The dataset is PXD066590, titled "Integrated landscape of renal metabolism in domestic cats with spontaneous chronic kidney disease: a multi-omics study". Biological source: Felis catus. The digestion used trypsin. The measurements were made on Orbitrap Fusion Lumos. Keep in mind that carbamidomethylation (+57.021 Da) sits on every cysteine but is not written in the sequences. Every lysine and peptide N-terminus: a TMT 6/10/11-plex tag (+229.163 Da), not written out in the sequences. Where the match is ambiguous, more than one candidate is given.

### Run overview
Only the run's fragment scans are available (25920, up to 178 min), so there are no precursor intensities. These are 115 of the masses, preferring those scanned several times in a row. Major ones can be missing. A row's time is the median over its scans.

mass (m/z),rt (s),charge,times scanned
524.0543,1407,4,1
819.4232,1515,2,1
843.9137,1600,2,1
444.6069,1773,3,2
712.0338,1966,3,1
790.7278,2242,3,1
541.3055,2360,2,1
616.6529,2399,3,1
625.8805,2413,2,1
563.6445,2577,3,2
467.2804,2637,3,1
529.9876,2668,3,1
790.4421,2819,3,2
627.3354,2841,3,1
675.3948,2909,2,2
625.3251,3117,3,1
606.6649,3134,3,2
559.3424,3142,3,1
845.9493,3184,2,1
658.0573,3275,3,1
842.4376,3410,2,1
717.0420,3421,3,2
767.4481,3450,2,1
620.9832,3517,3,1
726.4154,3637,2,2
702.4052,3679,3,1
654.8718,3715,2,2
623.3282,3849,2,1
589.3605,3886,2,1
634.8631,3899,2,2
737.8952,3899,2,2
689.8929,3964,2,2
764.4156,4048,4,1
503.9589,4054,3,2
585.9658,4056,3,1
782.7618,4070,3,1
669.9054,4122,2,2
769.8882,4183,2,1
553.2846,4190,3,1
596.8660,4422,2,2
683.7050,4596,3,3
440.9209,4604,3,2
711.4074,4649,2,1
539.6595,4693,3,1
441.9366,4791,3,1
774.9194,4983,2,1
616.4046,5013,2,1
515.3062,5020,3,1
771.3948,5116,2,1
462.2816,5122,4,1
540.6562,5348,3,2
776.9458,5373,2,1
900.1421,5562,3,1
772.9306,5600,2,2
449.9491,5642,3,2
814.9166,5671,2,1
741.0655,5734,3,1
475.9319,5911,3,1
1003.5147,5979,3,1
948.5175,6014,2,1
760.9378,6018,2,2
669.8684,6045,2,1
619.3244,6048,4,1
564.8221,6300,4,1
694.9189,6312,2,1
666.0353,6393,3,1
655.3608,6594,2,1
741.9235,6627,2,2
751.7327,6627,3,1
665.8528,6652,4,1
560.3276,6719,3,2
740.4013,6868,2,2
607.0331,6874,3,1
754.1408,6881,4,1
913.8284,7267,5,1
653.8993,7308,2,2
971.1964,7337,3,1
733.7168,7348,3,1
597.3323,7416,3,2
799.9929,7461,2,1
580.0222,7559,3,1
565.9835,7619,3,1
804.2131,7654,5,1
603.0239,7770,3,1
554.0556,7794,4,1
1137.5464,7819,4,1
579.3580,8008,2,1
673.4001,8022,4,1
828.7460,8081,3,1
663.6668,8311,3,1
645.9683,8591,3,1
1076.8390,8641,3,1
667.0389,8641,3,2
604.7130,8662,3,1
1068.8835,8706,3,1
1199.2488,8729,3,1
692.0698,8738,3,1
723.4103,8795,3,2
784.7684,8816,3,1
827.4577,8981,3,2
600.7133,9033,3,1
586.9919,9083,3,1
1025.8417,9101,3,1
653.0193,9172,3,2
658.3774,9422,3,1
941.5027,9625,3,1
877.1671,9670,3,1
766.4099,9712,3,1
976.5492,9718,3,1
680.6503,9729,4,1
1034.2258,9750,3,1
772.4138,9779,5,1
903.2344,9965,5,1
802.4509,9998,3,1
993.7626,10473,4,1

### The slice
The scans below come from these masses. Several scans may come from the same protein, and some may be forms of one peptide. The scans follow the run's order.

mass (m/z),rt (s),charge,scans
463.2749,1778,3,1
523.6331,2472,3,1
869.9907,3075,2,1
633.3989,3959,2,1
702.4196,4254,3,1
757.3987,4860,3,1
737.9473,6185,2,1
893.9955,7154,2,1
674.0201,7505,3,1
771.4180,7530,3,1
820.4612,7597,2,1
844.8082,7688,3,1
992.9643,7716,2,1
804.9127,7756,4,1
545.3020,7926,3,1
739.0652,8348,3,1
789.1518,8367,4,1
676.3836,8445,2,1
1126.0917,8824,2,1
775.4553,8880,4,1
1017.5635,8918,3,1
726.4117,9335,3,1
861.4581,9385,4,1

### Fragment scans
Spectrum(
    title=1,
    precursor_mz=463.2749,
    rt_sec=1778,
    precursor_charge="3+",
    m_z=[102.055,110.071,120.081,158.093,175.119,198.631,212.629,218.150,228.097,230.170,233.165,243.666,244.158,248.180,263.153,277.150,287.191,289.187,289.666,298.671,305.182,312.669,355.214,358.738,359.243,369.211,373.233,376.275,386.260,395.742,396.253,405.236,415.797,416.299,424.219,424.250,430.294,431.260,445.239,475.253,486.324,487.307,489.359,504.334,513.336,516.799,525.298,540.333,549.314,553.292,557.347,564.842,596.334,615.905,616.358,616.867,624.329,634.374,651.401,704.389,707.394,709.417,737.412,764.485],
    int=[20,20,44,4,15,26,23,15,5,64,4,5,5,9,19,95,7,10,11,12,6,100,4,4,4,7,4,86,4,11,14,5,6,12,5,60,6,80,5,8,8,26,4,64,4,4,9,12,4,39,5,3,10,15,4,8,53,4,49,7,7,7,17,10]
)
Match: GHEALFQK, 0.99
From: Galectin-3-binding protein (LGALS3BP, A0ABI7Y9R3)
Identified fragments: {"312.669": "b4++", "277.150": "b3++", "376.275": "y1", "504.334": "y2", "230.170": "cleaved tag", "424.250": "b2", "624.329": "b4", "651.401": "y3", "120.081": "immonium F", "553.292": "b3", "487.307": "y2-NH3", "212.629": "b2++", "110.071": "immonium H", "102.055": "immonium E", "737.412": "b5", "396.253": "a2", "596.334": "a4", "764.485": "y4", "525.298": "a3", "486.324": "y2-H2O", "287.191": "b1", "709.417": "a5", "369.211": "b5++", "244.158": "y2-NH3++", "634.374": "y3-NH3"}

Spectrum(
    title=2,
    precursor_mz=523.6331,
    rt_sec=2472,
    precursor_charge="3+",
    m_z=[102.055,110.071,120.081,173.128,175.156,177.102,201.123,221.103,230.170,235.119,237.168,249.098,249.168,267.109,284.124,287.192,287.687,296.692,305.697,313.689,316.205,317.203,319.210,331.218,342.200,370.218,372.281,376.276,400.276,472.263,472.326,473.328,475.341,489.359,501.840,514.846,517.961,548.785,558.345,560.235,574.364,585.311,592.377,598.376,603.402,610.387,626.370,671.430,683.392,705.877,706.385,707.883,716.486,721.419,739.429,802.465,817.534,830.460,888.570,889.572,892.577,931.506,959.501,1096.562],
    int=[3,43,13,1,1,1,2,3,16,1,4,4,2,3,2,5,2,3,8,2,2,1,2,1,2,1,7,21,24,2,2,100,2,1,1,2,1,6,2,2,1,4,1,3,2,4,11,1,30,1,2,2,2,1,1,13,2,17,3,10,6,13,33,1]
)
Match: GLPEGFEHPK, 0.99
From: FAD/NAD(P)-binding domain-containing protein (CBLIF, A0ABI7X8H4)
Identified fragments: {"473.328": "y2", "110.071": "immonium H", "959.501": "b7", "683.392": "b5", "400.276": "b2", "376.276": "y1", "830.460": "b6", "230.170": "cleaved tag", "931.506": "a7", "120.081": "immonium F", "802.465": "a6", "626.370": "b4", "305.697": "y3++", "372.281": "a2", "548.785": "b8++", "287.192": "b1", "237.168": "y2++", "585.311": "y8++", "610.387": "y3", "249.098": "EH-H2O internal", "267.109": "EH internal", "102.055": "immonium E", "598.376": "a4", "472.263": "y6++", "560.235": "PEGFE internal", "284.124": "PEG internal", "517.961": "prec-NH3+++", "592.377": "y3-H2O", "235.119": "HP internal", "739.429": "y4", "1096.562": "b8", "721.419": "y4-H2O", "370.218": "y4++"}

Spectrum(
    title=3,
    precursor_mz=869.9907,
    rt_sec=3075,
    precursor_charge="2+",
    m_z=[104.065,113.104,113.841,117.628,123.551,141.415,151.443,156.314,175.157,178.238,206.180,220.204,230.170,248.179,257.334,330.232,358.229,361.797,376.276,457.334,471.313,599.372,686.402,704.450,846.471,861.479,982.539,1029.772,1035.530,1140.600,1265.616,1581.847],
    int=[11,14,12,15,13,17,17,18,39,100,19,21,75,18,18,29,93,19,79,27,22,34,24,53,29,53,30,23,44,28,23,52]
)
Match: QIQSAYDNTIK, 0.99
From: a variant or close relative of glucuronosyltransferase (UGT3A2, A0ABI7Y1P7)
Identified fragments: {"358.229": "b1", "376.276": "y1", "230.170": "cleaved tag", "704.450": "y4", "861.479": "prec-NH3++", "1035.530": "b7", "599.372": "b3", "982.539": "y6", "330.232": "a1", "1140.600": "y8", "686.402": "b4", "471.313": "b2"}

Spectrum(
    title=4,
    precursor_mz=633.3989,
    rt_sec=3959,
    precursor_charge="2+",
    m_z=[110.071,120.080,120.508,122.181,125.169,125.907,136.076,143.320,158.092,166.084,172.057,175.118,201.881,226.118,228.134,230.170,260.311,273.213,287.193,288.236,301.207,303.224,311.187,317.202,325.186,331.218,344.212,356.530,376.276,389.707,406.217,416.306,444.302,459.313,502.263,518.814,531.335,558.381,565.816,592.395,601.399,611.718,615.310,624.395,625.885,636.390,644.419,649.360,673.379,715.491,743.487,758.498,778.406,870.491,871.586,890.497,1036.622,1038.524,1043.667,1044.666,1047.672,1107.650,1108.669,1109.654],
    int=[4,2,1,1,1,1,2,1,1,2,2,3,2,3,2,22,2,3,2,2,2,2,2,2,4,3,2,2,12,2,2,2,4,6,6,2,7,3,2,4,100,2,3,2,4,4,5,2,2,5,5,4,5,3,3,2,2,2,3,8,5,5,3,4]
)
Match: TISLVM[Oxidation]K, 0.90
From: FAD/NAD(P)-binding domain-containing protein (CBLIF, A0ABI7X8H4)
Identified fragments: {"601.399": "prec-CH4SO++", "230.170": "cleaved tag", "376.276": "y1", "531.335": "b3", "459.313": "y2-CH4SO", "644.419": "b4", "715.491": "a5", "743.487": "b5", "758.498": "y5-CH4SO", "444.302": "b2", "558.381": "y3-CH4SO", "331.218": "b1", "871.586": "y6-CH4SO", "303.224": "a1", "416.306": "a2", "624.395": "prec-H2O++"}

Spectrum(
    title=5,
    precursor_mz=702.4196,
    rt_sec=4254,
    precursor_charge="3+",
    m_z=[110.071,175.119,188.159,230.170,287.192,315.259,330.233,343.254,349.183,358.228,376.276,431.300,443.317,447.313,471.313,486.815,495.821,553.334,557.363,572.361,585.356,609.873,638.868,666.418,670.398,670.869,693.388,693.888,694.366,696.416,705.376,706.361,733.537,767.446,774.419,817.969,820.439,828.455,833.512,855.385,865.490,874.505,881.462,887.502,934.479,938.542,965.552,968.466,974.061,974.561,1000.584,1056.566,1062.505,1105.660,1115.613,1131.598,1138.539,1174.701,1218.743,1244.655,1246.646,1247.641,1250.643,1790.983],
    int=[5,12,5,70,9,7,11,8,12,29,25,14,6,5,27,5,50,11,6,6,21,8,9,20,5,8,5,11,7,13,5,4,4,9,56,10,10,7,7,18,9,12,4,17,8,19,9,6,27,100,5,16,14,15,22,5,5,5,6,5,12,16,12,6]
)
Match: GALTSDIIDEQKK, 0.99
From: N-ribosyldihydronicotinamide:quinone dehydrogenase 2 (NQO2, A0ABI7XSZ0)
Identified fragments: {"230.170": "cleaved tag", "774.419": "b6", "495.821": "y4++", "358.228": "b2", "471.313": "b3", "376.276": "y1", "1115.613": "b9", "666.418": "y7++", "887.502": "b7", "1105.660": "y5", "431.300": "y3++", "696.416": "prec-H2O+++", "874.505": "y11++", "553.334": "y5++", "330.233": "a2", "817.969": "y10++", "767.446": "y9++", "865.490": "b12++", "287.192": "b1", "609.873": "y6++", "1218.743": "y6", "443.317": "a3", "572.361": "b4", "1244.655": "b10", "486.815": "y4-H2O++", "1000.584": "b8", "733.537": "y2"}
Probably co-isolated: INQGWLDSSR/2 at m/z 702.88, with y1 175.119, y3 349.183, b3 585.356, b5 828.455, b7 1056.566

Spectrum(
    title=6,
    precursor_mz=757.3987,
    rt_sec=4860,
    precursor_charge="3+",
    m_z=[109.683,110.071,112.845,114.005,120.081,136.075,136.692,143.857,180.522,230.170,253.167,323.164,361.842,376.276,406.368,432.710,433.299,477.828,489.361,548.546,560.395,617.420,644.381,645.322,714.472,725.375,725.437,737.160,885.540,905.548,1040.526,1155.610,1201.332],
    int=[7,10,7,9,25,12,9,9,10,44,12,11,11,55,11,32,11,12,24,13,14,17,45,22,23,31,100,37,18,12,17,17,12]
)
Match: GTM[Oxidation]GSNALSFSSGGGPGAIK, 0.90
From: Keratin, type II cytoskeletal 7 (KRT7, A0ABI8AL73) (or a close relative)
Identified fragments: {"376.276": "y1", "230.170": "cleaved tag", "120.081": "immonium F", "489.361": "y2", "714.472": "y5", "885.540": "y8", "617.420": "y4", "560.395": "y3"}

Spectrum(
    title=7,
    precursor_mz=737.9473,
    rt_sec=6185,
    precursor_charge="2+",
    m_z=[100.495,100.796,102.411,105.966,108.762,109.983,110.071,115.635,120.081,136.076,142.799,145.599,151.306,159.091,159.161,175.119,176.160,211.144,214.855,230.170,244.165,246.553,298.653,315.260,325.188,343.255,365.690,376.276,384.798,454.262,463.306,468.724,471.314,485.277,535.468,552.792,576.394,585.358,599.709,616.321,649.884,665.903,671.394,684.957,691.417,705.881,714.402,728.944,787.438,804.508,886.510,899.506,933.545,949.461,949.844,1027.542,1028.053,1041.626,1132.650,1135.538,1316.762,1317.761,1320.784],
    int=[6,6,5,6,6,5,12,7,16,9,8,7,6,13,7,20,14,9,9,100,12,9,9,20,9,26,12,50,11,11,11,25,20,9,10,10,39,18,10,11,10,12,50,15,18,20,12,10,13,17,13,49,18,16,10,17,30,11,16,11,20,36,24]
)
Match: LQAEIDSIK, 0.99
From: Keratin, type II cytoskeletal 7 (KRT7, A0ABI8AL73) (or a close relative)
Identified fragments: {"230.170": "cleaved tag", "376.276": "y1", "671.394": "b4", "899.506": "b6", "576.394": "y3", "343.255": "b1", "315.260": "a1", "471.314": "b2", "933.545": "y6", "691.417": "y4", "804.508": "y5", "1132.650": "y8", "728.944": "prec-H2O++"}

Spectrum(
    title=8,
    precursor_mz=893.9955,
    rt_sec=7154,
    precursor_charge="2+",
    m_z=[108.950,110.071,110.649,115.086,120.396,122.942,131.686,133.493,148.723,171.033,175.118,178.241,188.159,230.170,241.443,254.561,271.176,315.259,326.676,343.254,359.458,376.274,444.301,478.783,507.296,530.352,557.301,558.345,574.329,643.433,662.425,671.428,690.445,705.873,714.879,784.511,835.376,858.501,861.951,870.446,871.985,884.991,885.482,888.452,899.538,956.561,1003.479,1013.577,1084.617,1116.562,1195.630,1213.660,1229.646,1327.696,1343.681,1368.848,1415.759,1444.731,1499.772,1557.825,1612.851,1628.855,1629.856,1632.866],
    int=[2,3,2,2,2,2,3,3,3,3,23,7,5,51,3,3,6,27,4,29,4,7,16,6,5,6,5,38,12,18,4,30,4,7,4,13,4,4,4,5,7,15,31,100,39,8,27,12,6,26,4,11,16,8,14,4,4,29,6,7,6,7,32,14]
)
Match: LTNILDGGAENTALR, 0.99
From: Acyl-coenzyme A oxidase (ACOX2, A0ABI7YSE2)
Identified fragments: {"888.452": "y9", "230.170": "cleaved tag", "899.538": "b6", "558.345": "b3", "885.482": "prec-NH3++", "671.428": "b4", "343.254": "b1", "1444.731": "y14", "315.259": "a1", "1003.479": "y10", "1116.562": "y11", "175.118": "y1", "643.433": "a4", "444.301": "b2", "1229.646": "y12", "884.991": "prec-H2O++", "1343.681": "y13", "784.511": "b5", "1013.577": "b8", "574.329": "y5", "1213.660": "b10", "956.561": "b7", "1327.696": "b11", "1084.617": "b9", "271.176": "y2-NH3", "530.352": "a3", "870.446": "y9-H2O", "557.301": "y5-NH3"}

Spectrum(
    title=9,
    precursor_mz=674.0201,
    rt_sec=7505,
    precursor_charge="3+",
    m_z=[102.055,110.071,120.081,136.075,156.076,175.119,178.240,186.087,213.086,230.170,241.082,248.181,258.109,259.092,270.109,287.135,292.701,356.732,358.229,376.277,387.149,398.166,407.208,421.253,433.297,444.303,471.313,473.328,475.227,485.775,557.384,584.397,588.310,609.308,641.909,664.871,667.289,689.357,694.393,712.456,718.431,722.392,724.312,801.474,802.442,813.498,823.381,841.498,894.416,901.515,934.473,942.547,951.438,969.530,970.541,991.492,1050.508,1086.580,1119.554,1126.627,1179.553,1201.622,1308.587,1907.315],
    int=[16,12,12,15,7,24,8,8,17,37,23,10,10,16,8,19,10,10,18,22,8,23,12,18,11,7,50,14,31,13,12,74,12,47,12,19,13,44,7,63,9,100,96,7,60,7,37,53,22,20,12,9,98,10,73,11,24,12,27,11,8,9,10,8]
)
Match: QLLQEEVGAVGMETMR, 0.99
From: D-lactate dehydrogenase (cytochrome) (LDHD, A0ABI7W2A6)
Identified fragments: {"951.438": "y9", "724.312": "y6", "584.397": "b3", "970.541": "b6", "712.456": "b4", "841.498": "b5", "471.313": "b2", "823.381": "y7", "230.170": "cleaved tag", "175.119": "y1", "1050.508": "y10", "241.082": "EE-H2O internal", "894.416": "y8", "358.229": "b1", "259.092": "EE internal", "102.055": "immonium E", "667.289": "y5", "407.208": "y3", "1126.627": "b8", "1308.587": "y12", "258.109": "QE internal", "942.547": "a6", "1179.553": "y11", "387.149": "QEE internal", "813.498": "a5"}

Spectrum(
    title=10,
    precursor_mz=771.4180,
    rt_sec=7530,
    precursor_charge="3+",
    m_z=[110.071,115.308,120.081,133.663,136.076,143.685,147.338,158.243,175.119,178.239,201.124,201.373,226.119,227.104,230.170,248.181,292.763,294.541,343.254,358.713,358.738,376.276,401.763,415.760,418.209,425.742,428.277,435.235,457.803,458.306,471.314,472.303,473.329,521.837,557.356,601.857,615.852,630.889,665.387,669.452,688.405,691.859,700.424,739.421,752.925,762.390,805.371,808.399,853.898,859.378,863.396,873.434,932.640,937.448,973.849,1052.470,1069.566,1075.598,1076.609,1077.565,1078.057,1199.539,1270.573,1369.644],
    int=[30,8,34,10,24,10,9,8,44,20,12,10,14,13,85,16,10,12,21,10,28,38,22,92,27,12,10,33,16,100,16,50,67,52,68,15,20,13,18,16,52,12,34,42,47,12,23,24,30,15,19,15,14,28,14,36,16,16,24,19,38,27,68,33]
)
Match: KENIVAFDEMIEPYR, 0.99
From: Solute carrier family 12 member 2 (SLC12A2, A0ABI7YV03)
Identified fragments: {"415.760": "b3++", "230.170": "cleaved tag", "557.356": "b6++", "1270.573": "y10", "521.837": "b5++", "688.405": "b8++", "472.303": "b4++", "752.925": "b9++", "175.119": "y1", "1052.470": "y8", "120.081": "immonium F", "435.235": "y3", "1369.644": "y11", "937.448": "y7", "358.738": "b2++", "1199.539": "y9", "418.209": "y3-NH3", "136.076": "immonium Y", "808.399": "y6", "1069.566": "b14++", "630.889": "b7++", "227.104": "EP internal"}

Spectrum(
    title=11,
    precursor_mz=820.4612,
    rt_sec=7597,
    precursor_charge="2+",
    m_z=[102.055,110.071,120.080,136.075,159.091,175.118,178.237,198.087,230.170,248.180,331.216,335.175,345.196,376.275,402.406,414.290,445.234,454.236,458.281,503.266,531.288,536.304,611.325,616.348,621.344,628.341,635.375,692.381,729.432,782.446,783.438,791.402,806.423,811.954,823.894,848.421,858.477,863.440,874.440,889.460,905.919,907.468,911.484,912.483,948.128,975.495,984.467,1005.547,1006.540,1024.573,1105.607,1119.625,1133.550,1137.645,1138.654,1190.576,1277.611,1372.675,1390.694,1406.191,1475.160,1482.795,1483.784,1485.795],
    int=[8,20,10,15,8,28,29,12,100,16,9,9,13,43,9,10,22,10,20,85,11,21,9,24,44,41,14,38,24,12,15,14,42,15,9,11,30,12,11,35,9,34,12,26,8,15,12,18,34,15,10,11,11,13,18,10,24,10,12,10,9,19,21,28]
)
Match: TGDIIEFVCK, 0.99
From: Sushi domain-containing protein (LOC101085428, A0ABI7WAM4)
Identified fragments: {"230.170": "cleaved tag", "503.266": "b3", "376.275": "y1", "858.477": "b6", "616.348": "b4", "729.432": "b5", "536.304": "y2", "1005.547": "b7", "1138.654": "y7 isotope", "811.954": "prec-NH3++", "1024.573": "y6", "635.375": "y3", "1137.645": "y7", "782.446": "y4", "911.484": "y5", "1119.625": "y7-H2O", "120.080": "immonium F", "331.216": "b1", "102.055": "immonium E"}
Probably co-isolated: DLYANTVLSGGTTM[Oxidation]YPGIADR/3 at m/z 820.75, with y1 175.118, b2 458.281, y5 531.288, b3 621.344, y6 628.341, b4 692.381, y7 791.402, b5 806.423, b6 907.468, b7 1006.540

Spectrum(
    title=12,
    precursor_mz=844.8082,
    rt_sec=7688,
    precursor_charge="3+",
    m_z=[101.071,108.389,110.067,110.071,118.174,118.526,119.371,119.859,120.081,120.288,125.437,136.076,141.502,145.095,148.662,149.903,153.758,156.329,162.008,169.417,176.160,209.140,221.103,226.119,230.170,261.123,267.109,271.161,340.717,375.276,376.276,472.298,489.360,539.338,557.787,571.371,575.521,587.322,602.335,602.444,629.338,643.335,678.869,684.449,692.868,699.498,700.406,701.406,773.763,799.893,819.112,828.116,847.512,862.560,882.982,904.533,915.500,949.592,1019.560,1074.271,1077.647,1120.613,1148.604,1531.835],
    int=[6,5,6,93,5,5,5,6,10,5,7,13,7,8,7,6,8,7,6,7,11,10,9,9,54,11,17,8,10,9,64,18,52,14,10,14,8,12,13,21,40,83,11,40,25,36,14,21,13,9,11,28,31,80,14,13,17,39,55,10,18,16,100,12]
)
Match: IEVLYGDEHVAQSPYILK, 0.99
From: Glycosyl transferase CAP10 domain-containing protein (POGLUT3, A0ABI7XIP8)
Identified fragments: {"1148.604": "b8", "110.071": "immonium H", "643.335": "b9++", "862.560": "y5", "376.276": "y1", "1019.560": "b7", "230.170": "cleaved tag", "489.360": "y2", "684.449": "b4", "949.592": "y6", "847.512": "b5", "692.868": "b10++", "602.444": "y3", "472.298": "b2", "1077.647": "y7", "267.109": "EH internal", "1120.613": "a8", "571.371": "b3", "904.533": "b6", "136.076": "immonium Y", "261.123": "PY internal", "101.071": "immonium Q"}

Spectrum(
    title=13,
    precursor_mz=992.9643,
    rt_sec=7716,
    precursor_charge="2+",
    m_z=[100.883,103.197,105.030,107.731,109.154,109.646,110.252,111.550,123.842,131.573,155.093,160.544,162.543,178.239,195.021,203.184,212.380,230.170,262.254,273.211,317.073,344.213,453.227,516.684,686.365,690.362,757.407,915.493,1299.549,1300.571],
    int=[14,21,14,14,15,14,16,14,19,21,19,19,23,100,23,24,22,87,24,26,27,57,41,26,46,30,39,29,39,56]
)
Match: NINDAWVCTNDMFR, 0.90
From: NTF2-related export protein (NUTF2, A0ABI7W8F0)
Identified fragments: {"230.170": "cleaved tag", "344.213": "b1", "686.365": "b4", "453.227": "y3", "1299.549": "y10", "757.407": "b5"}

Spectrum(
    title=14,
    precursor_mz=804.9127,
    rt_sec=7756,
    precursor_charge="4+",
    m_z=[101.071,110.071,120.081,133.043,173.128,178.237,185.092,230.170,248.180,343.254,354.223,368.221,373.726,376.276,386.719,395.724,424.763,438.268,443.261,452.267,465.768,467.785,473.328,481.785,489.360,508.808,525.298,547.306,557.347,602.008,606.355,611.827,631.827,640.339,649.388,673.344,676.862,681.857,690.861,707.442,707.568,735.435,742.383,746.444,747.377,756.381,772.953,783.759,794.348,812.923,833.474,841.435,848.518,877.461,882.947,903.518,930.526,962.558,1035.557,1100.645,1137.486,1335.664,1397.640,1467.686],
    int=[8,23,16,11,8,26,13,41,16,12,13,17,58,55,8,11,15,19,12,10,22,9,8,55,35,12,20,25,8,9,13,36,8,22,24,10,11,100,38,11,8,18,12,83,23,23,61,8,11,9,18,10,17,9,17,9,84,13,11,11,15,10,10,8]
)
Match: AHSPILNMEGTMIGTVTSGCPSPCLK, 0.99
From: Aminomethyltransferase (AMT, A0ABI7ZV58)
Identified fragments: {"681.857": "b11-H2O++", "930.526": "y6", "746.444": "y4", "373.726": "y4++", "376.276": "y1", "481.785": "b7++", "230.170": "cleaved tag", "690.861": "b11++", "611.827": "b9++", "489.360": "y2", "547.306": "b8++", "649.388": "y3", "747.377": "b12-H2O++", "756.381": "b12++", "110.071": "immonium H", "640.339": "b10++", "465.768": "y6++", "525.298": "b3", "438.268": "b2", "833.474": "y5", "735.435": "b5", "368.221": "b5++", "848.518": "b6", "882.947": "b15-H2O++", "424.763": "b6++", "962.558": "b7", "185.092": "SP internal", "707.442": "a5", "133.043": "immonium C(cam)", "841.435": "b14++", "1335.664": "y10", "812.923": "b13++", "631.827": "b10-NH3++"}

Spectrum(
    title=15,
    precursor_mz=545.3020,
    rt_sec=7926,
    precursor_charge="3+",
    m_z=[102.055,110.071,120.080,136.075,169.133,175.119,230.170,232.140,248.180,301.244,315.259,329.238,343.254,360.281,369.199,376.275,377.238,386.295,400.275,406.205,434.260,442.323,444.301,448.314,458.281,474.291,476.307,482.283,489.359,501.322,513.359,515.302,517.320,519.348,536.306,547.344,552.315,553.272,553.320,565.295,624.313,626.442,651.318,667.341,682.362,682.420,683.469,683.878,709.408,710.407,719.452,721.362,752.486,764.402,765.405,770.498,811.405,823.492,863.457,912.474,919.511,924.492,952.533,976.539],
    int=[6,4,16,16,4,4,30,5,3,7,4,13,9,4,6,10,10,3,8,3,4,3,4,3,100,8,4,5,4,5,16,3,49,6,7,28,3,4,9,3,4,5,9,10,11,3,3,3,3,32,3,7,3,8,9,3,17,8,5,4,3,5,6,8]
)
Match: FGLYIEEALHGR, 0.99
From: glucuronosyltransferase (UGT3A2, A0ABI7Y1P7)
Identified fragments: {"710.407": "b4", "230.170": "cleaved tag", "547.344": "b3", "811.405": "y7", "136.075": "immonium Y", "120.080": "immonium F", "682.362": "y6", "377.238": "b1", "553.320": "y5", "823.492": "b5", "369.199": "y3", "952.533": "b6", "102.055": "immonium E", "519.348": "a3", "482.283": "y4", "924.492": "y8", "232.140": "y2", "434.260": "b2", "175.119": "y1", "110.071": "immonium H", "406.205": "y7++"}
Probably co-isolated: VALIGSPVDLTYR/3 at m/z 544.99, with b2 400.275, b3 513.359, y4 552.315, b4 626.442, y5 667.341, b5 683.469, b6 770.498, y7 863.457

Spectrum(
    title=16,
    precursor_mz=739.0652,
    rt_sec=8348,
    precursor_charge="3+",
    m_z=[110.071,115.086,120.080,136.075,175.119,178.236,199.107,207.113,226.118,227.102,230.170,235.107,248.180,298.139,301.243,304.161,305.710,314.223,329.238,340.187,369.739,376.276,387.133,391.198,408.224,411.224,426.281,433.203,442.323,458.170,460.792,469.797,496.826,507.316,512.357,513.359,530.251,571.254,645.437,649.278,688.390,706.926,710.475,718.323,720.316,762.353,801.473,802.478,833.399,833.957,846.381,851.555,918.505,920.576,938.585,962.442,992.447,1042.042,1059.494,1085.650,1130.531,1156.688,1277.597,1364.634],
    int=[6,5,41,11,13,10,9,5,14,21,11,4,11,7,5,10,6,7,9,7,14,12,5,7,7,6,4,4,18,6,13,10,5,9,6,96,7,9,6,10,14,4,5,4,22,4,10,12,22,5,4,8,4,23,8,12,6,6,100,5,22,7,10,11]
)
Match: VLAPQISFAPEIASEEER, 0.99
From: N-ribosyldihydronicotinamide:quinone dehydrogenase 2 (NQO2, A0ABI7XSZ0)
Identified fragments: {"1059.494": "y9", "513.359": "b3", "120.080": "immonium F", "920.576": "b7-H2O", "720.316": "y6", "833.399": "y7", "1130.531": "y10", "227.102": "PE internal", "442.323": "b2", "226.118": "PQ internal", "175.119": "y1", "962.442": "y8", "230.170": "cleaved tag", "1364.634": "y12", "1277.597": "y11", "649.278": "y5", "304.161": "y2", "199.107": "PE-CO internal", "329.238": "b1", "938.585": "b7", "851.555": "b6", "340.187": "PEI internal", "1156.688": "b9", "530.251": "y9++", "298.139": "APE internal", "411.224": "APEI internal", "1085.650": "b8", "207.113": "SF-CO internal", "301.243": "a1", "433.203": "y3", "235.107": "SF internal"}

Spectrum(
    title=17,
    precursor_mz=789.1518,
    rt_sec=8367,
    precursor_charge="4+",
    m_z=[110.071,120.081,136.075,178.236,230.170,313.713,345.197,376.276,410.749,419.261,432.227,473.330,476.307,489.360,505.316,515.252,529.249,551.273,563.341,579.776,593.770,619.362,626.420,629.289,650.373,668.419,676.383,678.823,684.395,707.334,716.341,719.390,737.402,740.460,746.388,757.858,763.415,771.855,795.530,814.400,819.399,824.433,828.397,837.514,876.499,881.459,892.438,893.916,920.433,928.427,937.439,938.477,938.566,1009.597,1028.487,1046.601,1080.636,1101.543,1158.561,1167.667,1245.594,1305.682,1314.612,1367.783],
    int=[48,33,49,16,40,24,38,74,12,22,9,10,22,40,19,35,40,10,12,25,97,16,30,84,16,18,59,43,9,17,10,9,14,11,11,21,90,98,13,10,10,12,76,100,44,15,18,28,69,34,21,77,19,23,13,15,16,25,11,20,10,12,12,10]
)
Match: FVSSSSGGYGSSFAGGLAGSDGLLSGNEK, 0.99
From: IF rod domain-containing protein (KRT19, A0ABI7Z384)
Identified fragments: {"763.415": "y5", "938.477": "b8", "376.276": "y1", "676.383": "y4", "136.075": "immonium Y", "876.499": "y6", "230.170": "cleaved tag", "120.081": "immonium F", "1101.543": "b9", "476.307": "b2", "505.316": "y2", "650.373": "b4", "619.362": "y3", "881.459": "b7", "1046.601": "y8", "737.402": "b5", "1314.612": "b12-H2O", "563.341": "b3", "824.433": "b6", "1305.682": "y11", "1158.561": "b10", "746.388": "y5-NH3", "1245.594": "b11", "719.390": "b5-H2O"}

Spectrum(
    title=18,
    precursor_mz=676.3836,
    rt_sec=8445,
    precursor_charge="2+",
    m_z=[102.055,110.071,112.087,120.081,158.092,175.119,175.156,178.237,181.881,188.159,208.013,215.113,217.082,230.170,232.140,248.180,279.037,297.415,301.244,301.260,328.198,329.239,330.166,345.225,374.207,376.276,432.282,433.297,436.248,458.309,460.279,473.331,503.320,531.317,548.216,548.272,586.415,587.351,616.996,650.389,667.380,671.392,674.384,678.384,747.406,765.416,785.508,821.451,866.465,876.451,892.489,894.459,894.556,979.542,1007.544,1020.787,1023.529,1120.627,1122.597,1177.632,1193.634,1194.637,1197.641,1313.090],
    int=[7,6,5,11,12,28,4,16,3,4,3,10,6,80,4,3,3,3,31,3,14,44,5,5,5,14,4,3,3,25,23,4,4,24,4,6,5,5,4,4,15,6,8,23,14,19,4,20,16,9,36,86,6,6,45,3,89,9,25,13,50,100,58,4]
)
Match: VMAFSELLGR, 0.99
From: D-lactate dehydrogenase (cytochrome) (LDHD, A0ABI7W2A6)
Identified fragments: {"1023.529": "y9", "894.459": "b6", "230.170": "cleaved tag", "1007.544": "b7", "329.239": "b1", "892.489": "y8", "301.244": "a1", "175.119": "y1", "458.309": "y4", "531.317": "b3", "678.384": "b4", "460.279": "b2", "821.451": "y7", "765.416": "b5", "866.465": "a6", "667.380": "prec-H2O++", "328.198": "y3-NH3", "747.406": "b5-H2O", "158.092": "y1-NH3", "120.081": "immonium F", "215.113": "y2-NH3", "1120.627": "b8", "876.451": "b6-H2O", "674.384": "y6", "102.055": "immonium E", "979.542": "a7", "217.082": "SE internal", "345.225": "y3", "330.166": "SEL internal", "587.351": "y5", "112.087": "immonium R-NH3", "232.140": "y2", "650.389": "a4", "503.320": "a3", "432.282": "a2"}

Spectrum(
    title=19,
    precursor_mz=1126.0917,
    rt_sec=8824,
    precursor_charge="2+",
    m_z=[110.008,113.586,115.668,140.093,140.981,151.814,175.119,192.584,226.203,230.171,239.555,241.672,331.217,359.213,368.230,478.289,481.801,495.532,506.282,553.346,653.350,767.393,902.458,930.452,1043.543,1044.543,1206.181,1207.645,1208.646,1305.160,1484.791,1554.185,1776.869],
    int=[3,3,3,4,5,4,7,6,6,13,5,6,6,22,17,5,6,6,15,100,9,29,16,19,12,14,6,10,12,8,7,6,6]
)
Match: unassigned
Some peaks fit a peptide that may have been co-isolated: EFFNYLPLSNQDPAPIR/2 at m/z 1125.59, with y1 175.119, b2 506.282, y5 553.346, b3 653.350, b4 767.393, b5 930.452, b6 1043.543, y11 1207.645

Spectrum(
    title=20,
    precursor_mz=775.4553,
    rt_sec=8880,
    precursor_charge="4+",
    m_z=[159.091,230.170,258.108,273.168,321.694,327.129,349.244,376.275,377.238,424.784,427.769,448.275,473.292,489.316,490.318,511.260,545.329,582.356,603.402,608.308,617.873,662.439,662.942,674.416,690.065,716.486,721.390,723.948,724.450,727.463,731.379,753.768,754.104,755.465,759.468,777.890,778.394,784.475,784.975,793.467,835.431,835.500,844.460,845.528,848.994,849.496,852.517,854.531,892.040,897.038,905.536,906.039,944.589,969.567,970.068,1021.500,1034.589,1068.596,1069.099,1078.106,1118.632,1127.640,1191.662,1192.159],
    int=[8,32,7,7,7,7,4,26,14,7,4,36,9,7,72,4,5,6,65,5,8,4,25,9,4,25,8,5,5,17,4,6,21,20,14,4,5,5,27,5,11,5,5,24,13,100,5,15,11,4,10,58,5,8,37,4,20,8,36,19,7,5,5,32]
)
Match: FAPPLVIKEDEIQESVEIINK, 0.99
From: Ornithine aminotransferase (OAT, A0ABI7WPF8)
Identified fragments: {"849.496": "b11++", "490.318": "y2", "603.402": "y3", "906.039": "b12++", "970.068": "b13++", "1069.099": "b15-H2O++", "448.275": "b2", "1192.159": "b17++", "230.170": "cleaved tag", "784.975": "b10++", "376.275": "y1", "662.942": "b8++", "716.486": "y4", "845.528": "y5", "1034.589": "b14++", "755.465": "b5", "1078.106": "b15++", "727.463": "b9++", "854.531": "b6", "377.238": "b1", "473.292": "y2-NH3", "1118.632": "b16-H2O++", "258.108": "QE internal", "1127.640": "b16++", "944.589": "y6", "545.329": "b3", "897.038": "b12-H2O++", "731.379": "KEDE internal", "349.244": "a1"}

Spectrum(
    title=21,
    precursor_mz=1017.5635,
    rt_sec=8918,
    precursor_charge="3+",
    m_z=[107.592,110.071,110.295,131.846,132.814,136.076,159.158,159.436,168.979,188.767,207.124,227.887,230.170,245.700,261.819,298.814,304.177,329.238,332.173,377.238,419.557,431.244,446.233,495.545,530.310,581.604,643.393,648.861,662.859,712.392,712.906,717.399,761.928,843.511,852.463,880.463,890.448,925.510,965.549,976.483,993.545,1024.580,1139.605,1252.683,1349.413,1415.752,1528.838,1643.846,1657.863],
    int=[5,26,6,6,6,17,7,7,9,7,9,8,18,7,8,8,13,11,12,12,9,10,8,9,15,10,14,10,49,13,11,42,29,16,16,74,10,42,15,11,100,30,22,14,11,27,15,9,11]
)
Match: VTASEYLPPHVVIYIDVPVPEIQSR, 0.99
From: NADH dehydrogenase [ubiquinone] 1 alpha subcomplex subunit 10, mitochondrial (NDUFA10, A0ABI7X5N5)
Identified fragments: {"993.545": "b7", "880.463": "b6", "662.859": "b10++", "925.510": "y8", "717.399": "b5", "1024.580": "y9", "761.928": "b12++", "1415.752": "y12", "110.071": "immonium H", "1139.605": "y10", "230.170": "cleaved tag", "136.076": "immonium Y", "852.463": "a6", "965.549": "a7", "1528.838": "y13", "530.310": "PPHVV internal", "643.393": "PPHVVI internal", "1252.683": "y11", "712.392": "b11++", "332.173": "PPH internal", "329.238": "b1", "431.244": "PPHV internal"}

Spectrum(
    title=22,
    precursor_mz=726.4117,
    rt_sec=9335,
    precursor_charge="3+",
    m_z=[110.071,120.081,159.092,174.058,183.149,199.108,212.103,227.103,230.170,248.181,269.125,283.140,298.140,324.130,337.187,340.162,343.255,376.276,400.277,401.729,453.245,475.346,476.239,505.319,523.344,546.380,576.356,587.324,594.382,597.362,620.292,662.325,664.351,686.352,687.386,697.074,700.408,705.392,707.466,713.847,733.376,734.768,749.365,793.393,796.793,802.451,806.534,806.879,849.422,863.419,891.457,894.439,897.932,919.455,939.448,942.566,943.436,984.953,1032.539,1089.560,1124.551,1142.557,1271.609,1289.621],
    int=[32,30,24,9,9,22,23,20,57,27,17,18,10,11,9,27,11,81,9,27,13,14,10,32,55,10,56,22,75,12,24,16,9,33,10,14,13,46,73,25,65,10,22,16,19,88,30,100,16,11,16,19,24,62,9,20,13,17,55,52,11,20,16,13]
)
Match: MDGSIWLGPNAVLAFK, 0.99
From: L-2-hydroxyglutarate dehydrogenase, mitochondrial (L2HGDH, A0ABI7WK43)
Identified fragments: {"376.276": "y1", "594.382": "y3", "707.466": "y4", "733.376": "b5", "919.455": "b6", "230.170": "cleaved tag", "523.344": "y2", "1032.539": "b7", "1089.560": "b8", "806.534": "y5", "120.081": "immonium F", "340.162": "GPNA internal", "620.292": "b4", "159.092": "immonium W", "283.140": "PNA internal", "269.125": "GPN internal", "891.457": "a6", "476.239": "b2"}
Probably co-isolated: EFSAETFTFHADLCTLPEAEK/4 at m/z 726.11, with y2 505.319, y3 576.356, b4 664.351, b5 793.393, y5 802.451, b6 894.439, b8 1142.557, b9 1289.621

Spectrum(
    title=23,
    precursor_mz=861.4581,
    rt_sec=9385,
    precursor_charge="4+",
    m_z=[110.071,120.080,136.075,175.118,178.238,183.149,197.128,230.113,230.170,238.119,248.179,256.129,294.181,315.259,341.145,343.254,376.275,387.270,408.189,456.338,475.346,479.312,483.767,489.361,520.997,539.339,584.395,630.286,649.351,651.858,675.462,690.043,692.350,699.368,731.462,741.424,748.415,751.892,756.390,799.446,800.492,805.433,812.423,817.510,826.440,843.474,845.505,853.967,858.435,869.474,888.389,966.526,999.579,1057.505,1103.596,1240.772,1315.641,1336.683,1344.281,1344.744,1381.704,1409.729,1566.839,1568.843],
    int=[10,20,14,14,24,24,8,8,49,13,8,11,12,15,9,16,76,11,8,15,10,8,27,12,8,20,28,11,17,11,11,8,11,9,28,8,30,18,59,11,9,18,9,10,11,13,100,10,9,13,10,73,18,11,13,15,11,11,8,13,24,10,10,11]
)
Match: IIQFNPGPDQYFTLGLPTGSTPIGCYK, 0.99
From: Glucosamine-6-phosphate isomerase (GNPDA1, A0ABI8AI95)
Identified fragments: {"845.505": "b5", "376.275": "y1", "966.526": "y6", "756.390": "y4", "230.170": "cleaved tag", "584.395": "b3", "731.462": "b4", "483.767": "y6++", "539.339": "y2", "120.080": "immonium F", "999.579": "b7", "343.254": "b1", "315.259": "a1", "456.338": "b2", "136.075": "immonium Y", "238.119": "PTG-H2O internal", "869.474": "y5", "256.129": "PTG internal", "1409.729": "y11", "817.510": "a5", "699.368": "y3", "341.145": "PDQ internal"}
Probably co-isolated: M[Oxidation]ISDLIAGGIQPLQNLSVLK/3 at m/z 862.18, with y2 489.361, y4 675.462, b4 692.350, b5 805.433, b9 1103.596, y9 1240.772, b11 1344.744

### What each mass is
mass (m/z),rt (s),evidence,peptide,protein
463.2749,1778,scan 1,GHEALFQK,LGALS3BP
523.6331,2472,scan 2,GLPEGFEHPK,CBLIF
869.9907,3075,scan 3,QIQSAYDNTIK,a variant or close relative of UGT3A2
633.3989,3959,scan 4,TISLVM[Oxidation]K,CBLIF
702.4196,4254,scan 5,GALTSDIIDEQKK,NQO2
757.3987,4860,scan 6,GTM[Oxidation]GSNALSFSSGGGPGAIK,KRT7 (or a close relative)
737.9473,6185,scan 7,LQAEIDSIK,KRT7 (or a close relative)
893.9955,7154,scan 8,LTNILDGGAENTALR,ACOX2
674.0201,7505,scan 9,QLLQEEVGAVGMETMR,LDHD
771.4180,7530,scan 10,KENIVAFDEMIEPYR,SLC12A2
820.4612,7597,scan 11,TGDIIEFVCK,Sushi domain-containing protein (A0ABI7WAM4)
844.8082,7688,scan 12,IEVLYGDEHVAQSPYILK,POGLUT3
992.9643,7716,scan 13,NINDAWVCTNDMFR,NUTF2
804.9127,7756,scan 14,AHSPILNMEGTMIGTVTSGCPSPCLK,AMT
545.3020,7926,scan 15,FGLYIEEALHGR,UGT3A2
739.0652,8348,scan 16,VLAPQISFAPEIASEEER,NQO2
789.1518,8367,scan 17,FVSSSSGGYGSSFAGGLAGSDGLLSGNEK,KRT19
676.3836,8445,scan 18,VMAFSELLGR,LDHD
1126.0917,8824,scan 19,not assigned,-
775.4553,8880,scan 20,FAPPLVIKEDEIQESVEIINK,OAT
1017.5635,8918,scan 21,VTASEYLPPHVVIYIDVPVPEIQSR,NDUFA10
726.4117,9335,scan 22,MDGSIWLGPNAVLAFK,L2HGDH
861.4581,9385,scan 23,IIQFNPGPDQYFTLGLPTGSTPIGCYK,GNPDA1

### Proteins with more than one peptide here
- Scans 2 and 4: 2 peptides of FAD/NAD(P)-binding domain-containing protein (CBLIF, A0ABI7X8H4). These scans cover residues 233-242 and 436-442 of its 527 residues.
- Scans 3 and 15: 2 peptides of glucuronosyltransferase (UGT3A2, A0ABI7Y1P7) or of its close relatives.
- Scans 5 and 16: 2 peptides of N-ribosyldihydronicotinamide:quinone dehydrogenase 2 (NQO2, A0ABI7XSZ0). These scans cover residues 79-91 and 184-201 of its 231 residues.
- Scans 6 and 7: 2 peptides of Keratin, type II cytoskeletal 7 (KRT7, A0ABI8AL73). These scans cover residues 320-328 and 435-454 of its 470 residues.
- Scans 9 and 18: 2 peptides of D-lactate dehydrogenase (cytochrome) (LDHD, A0ABI7W2A6). These scans cover residues 445-454 and 475-490 of its 508 residues.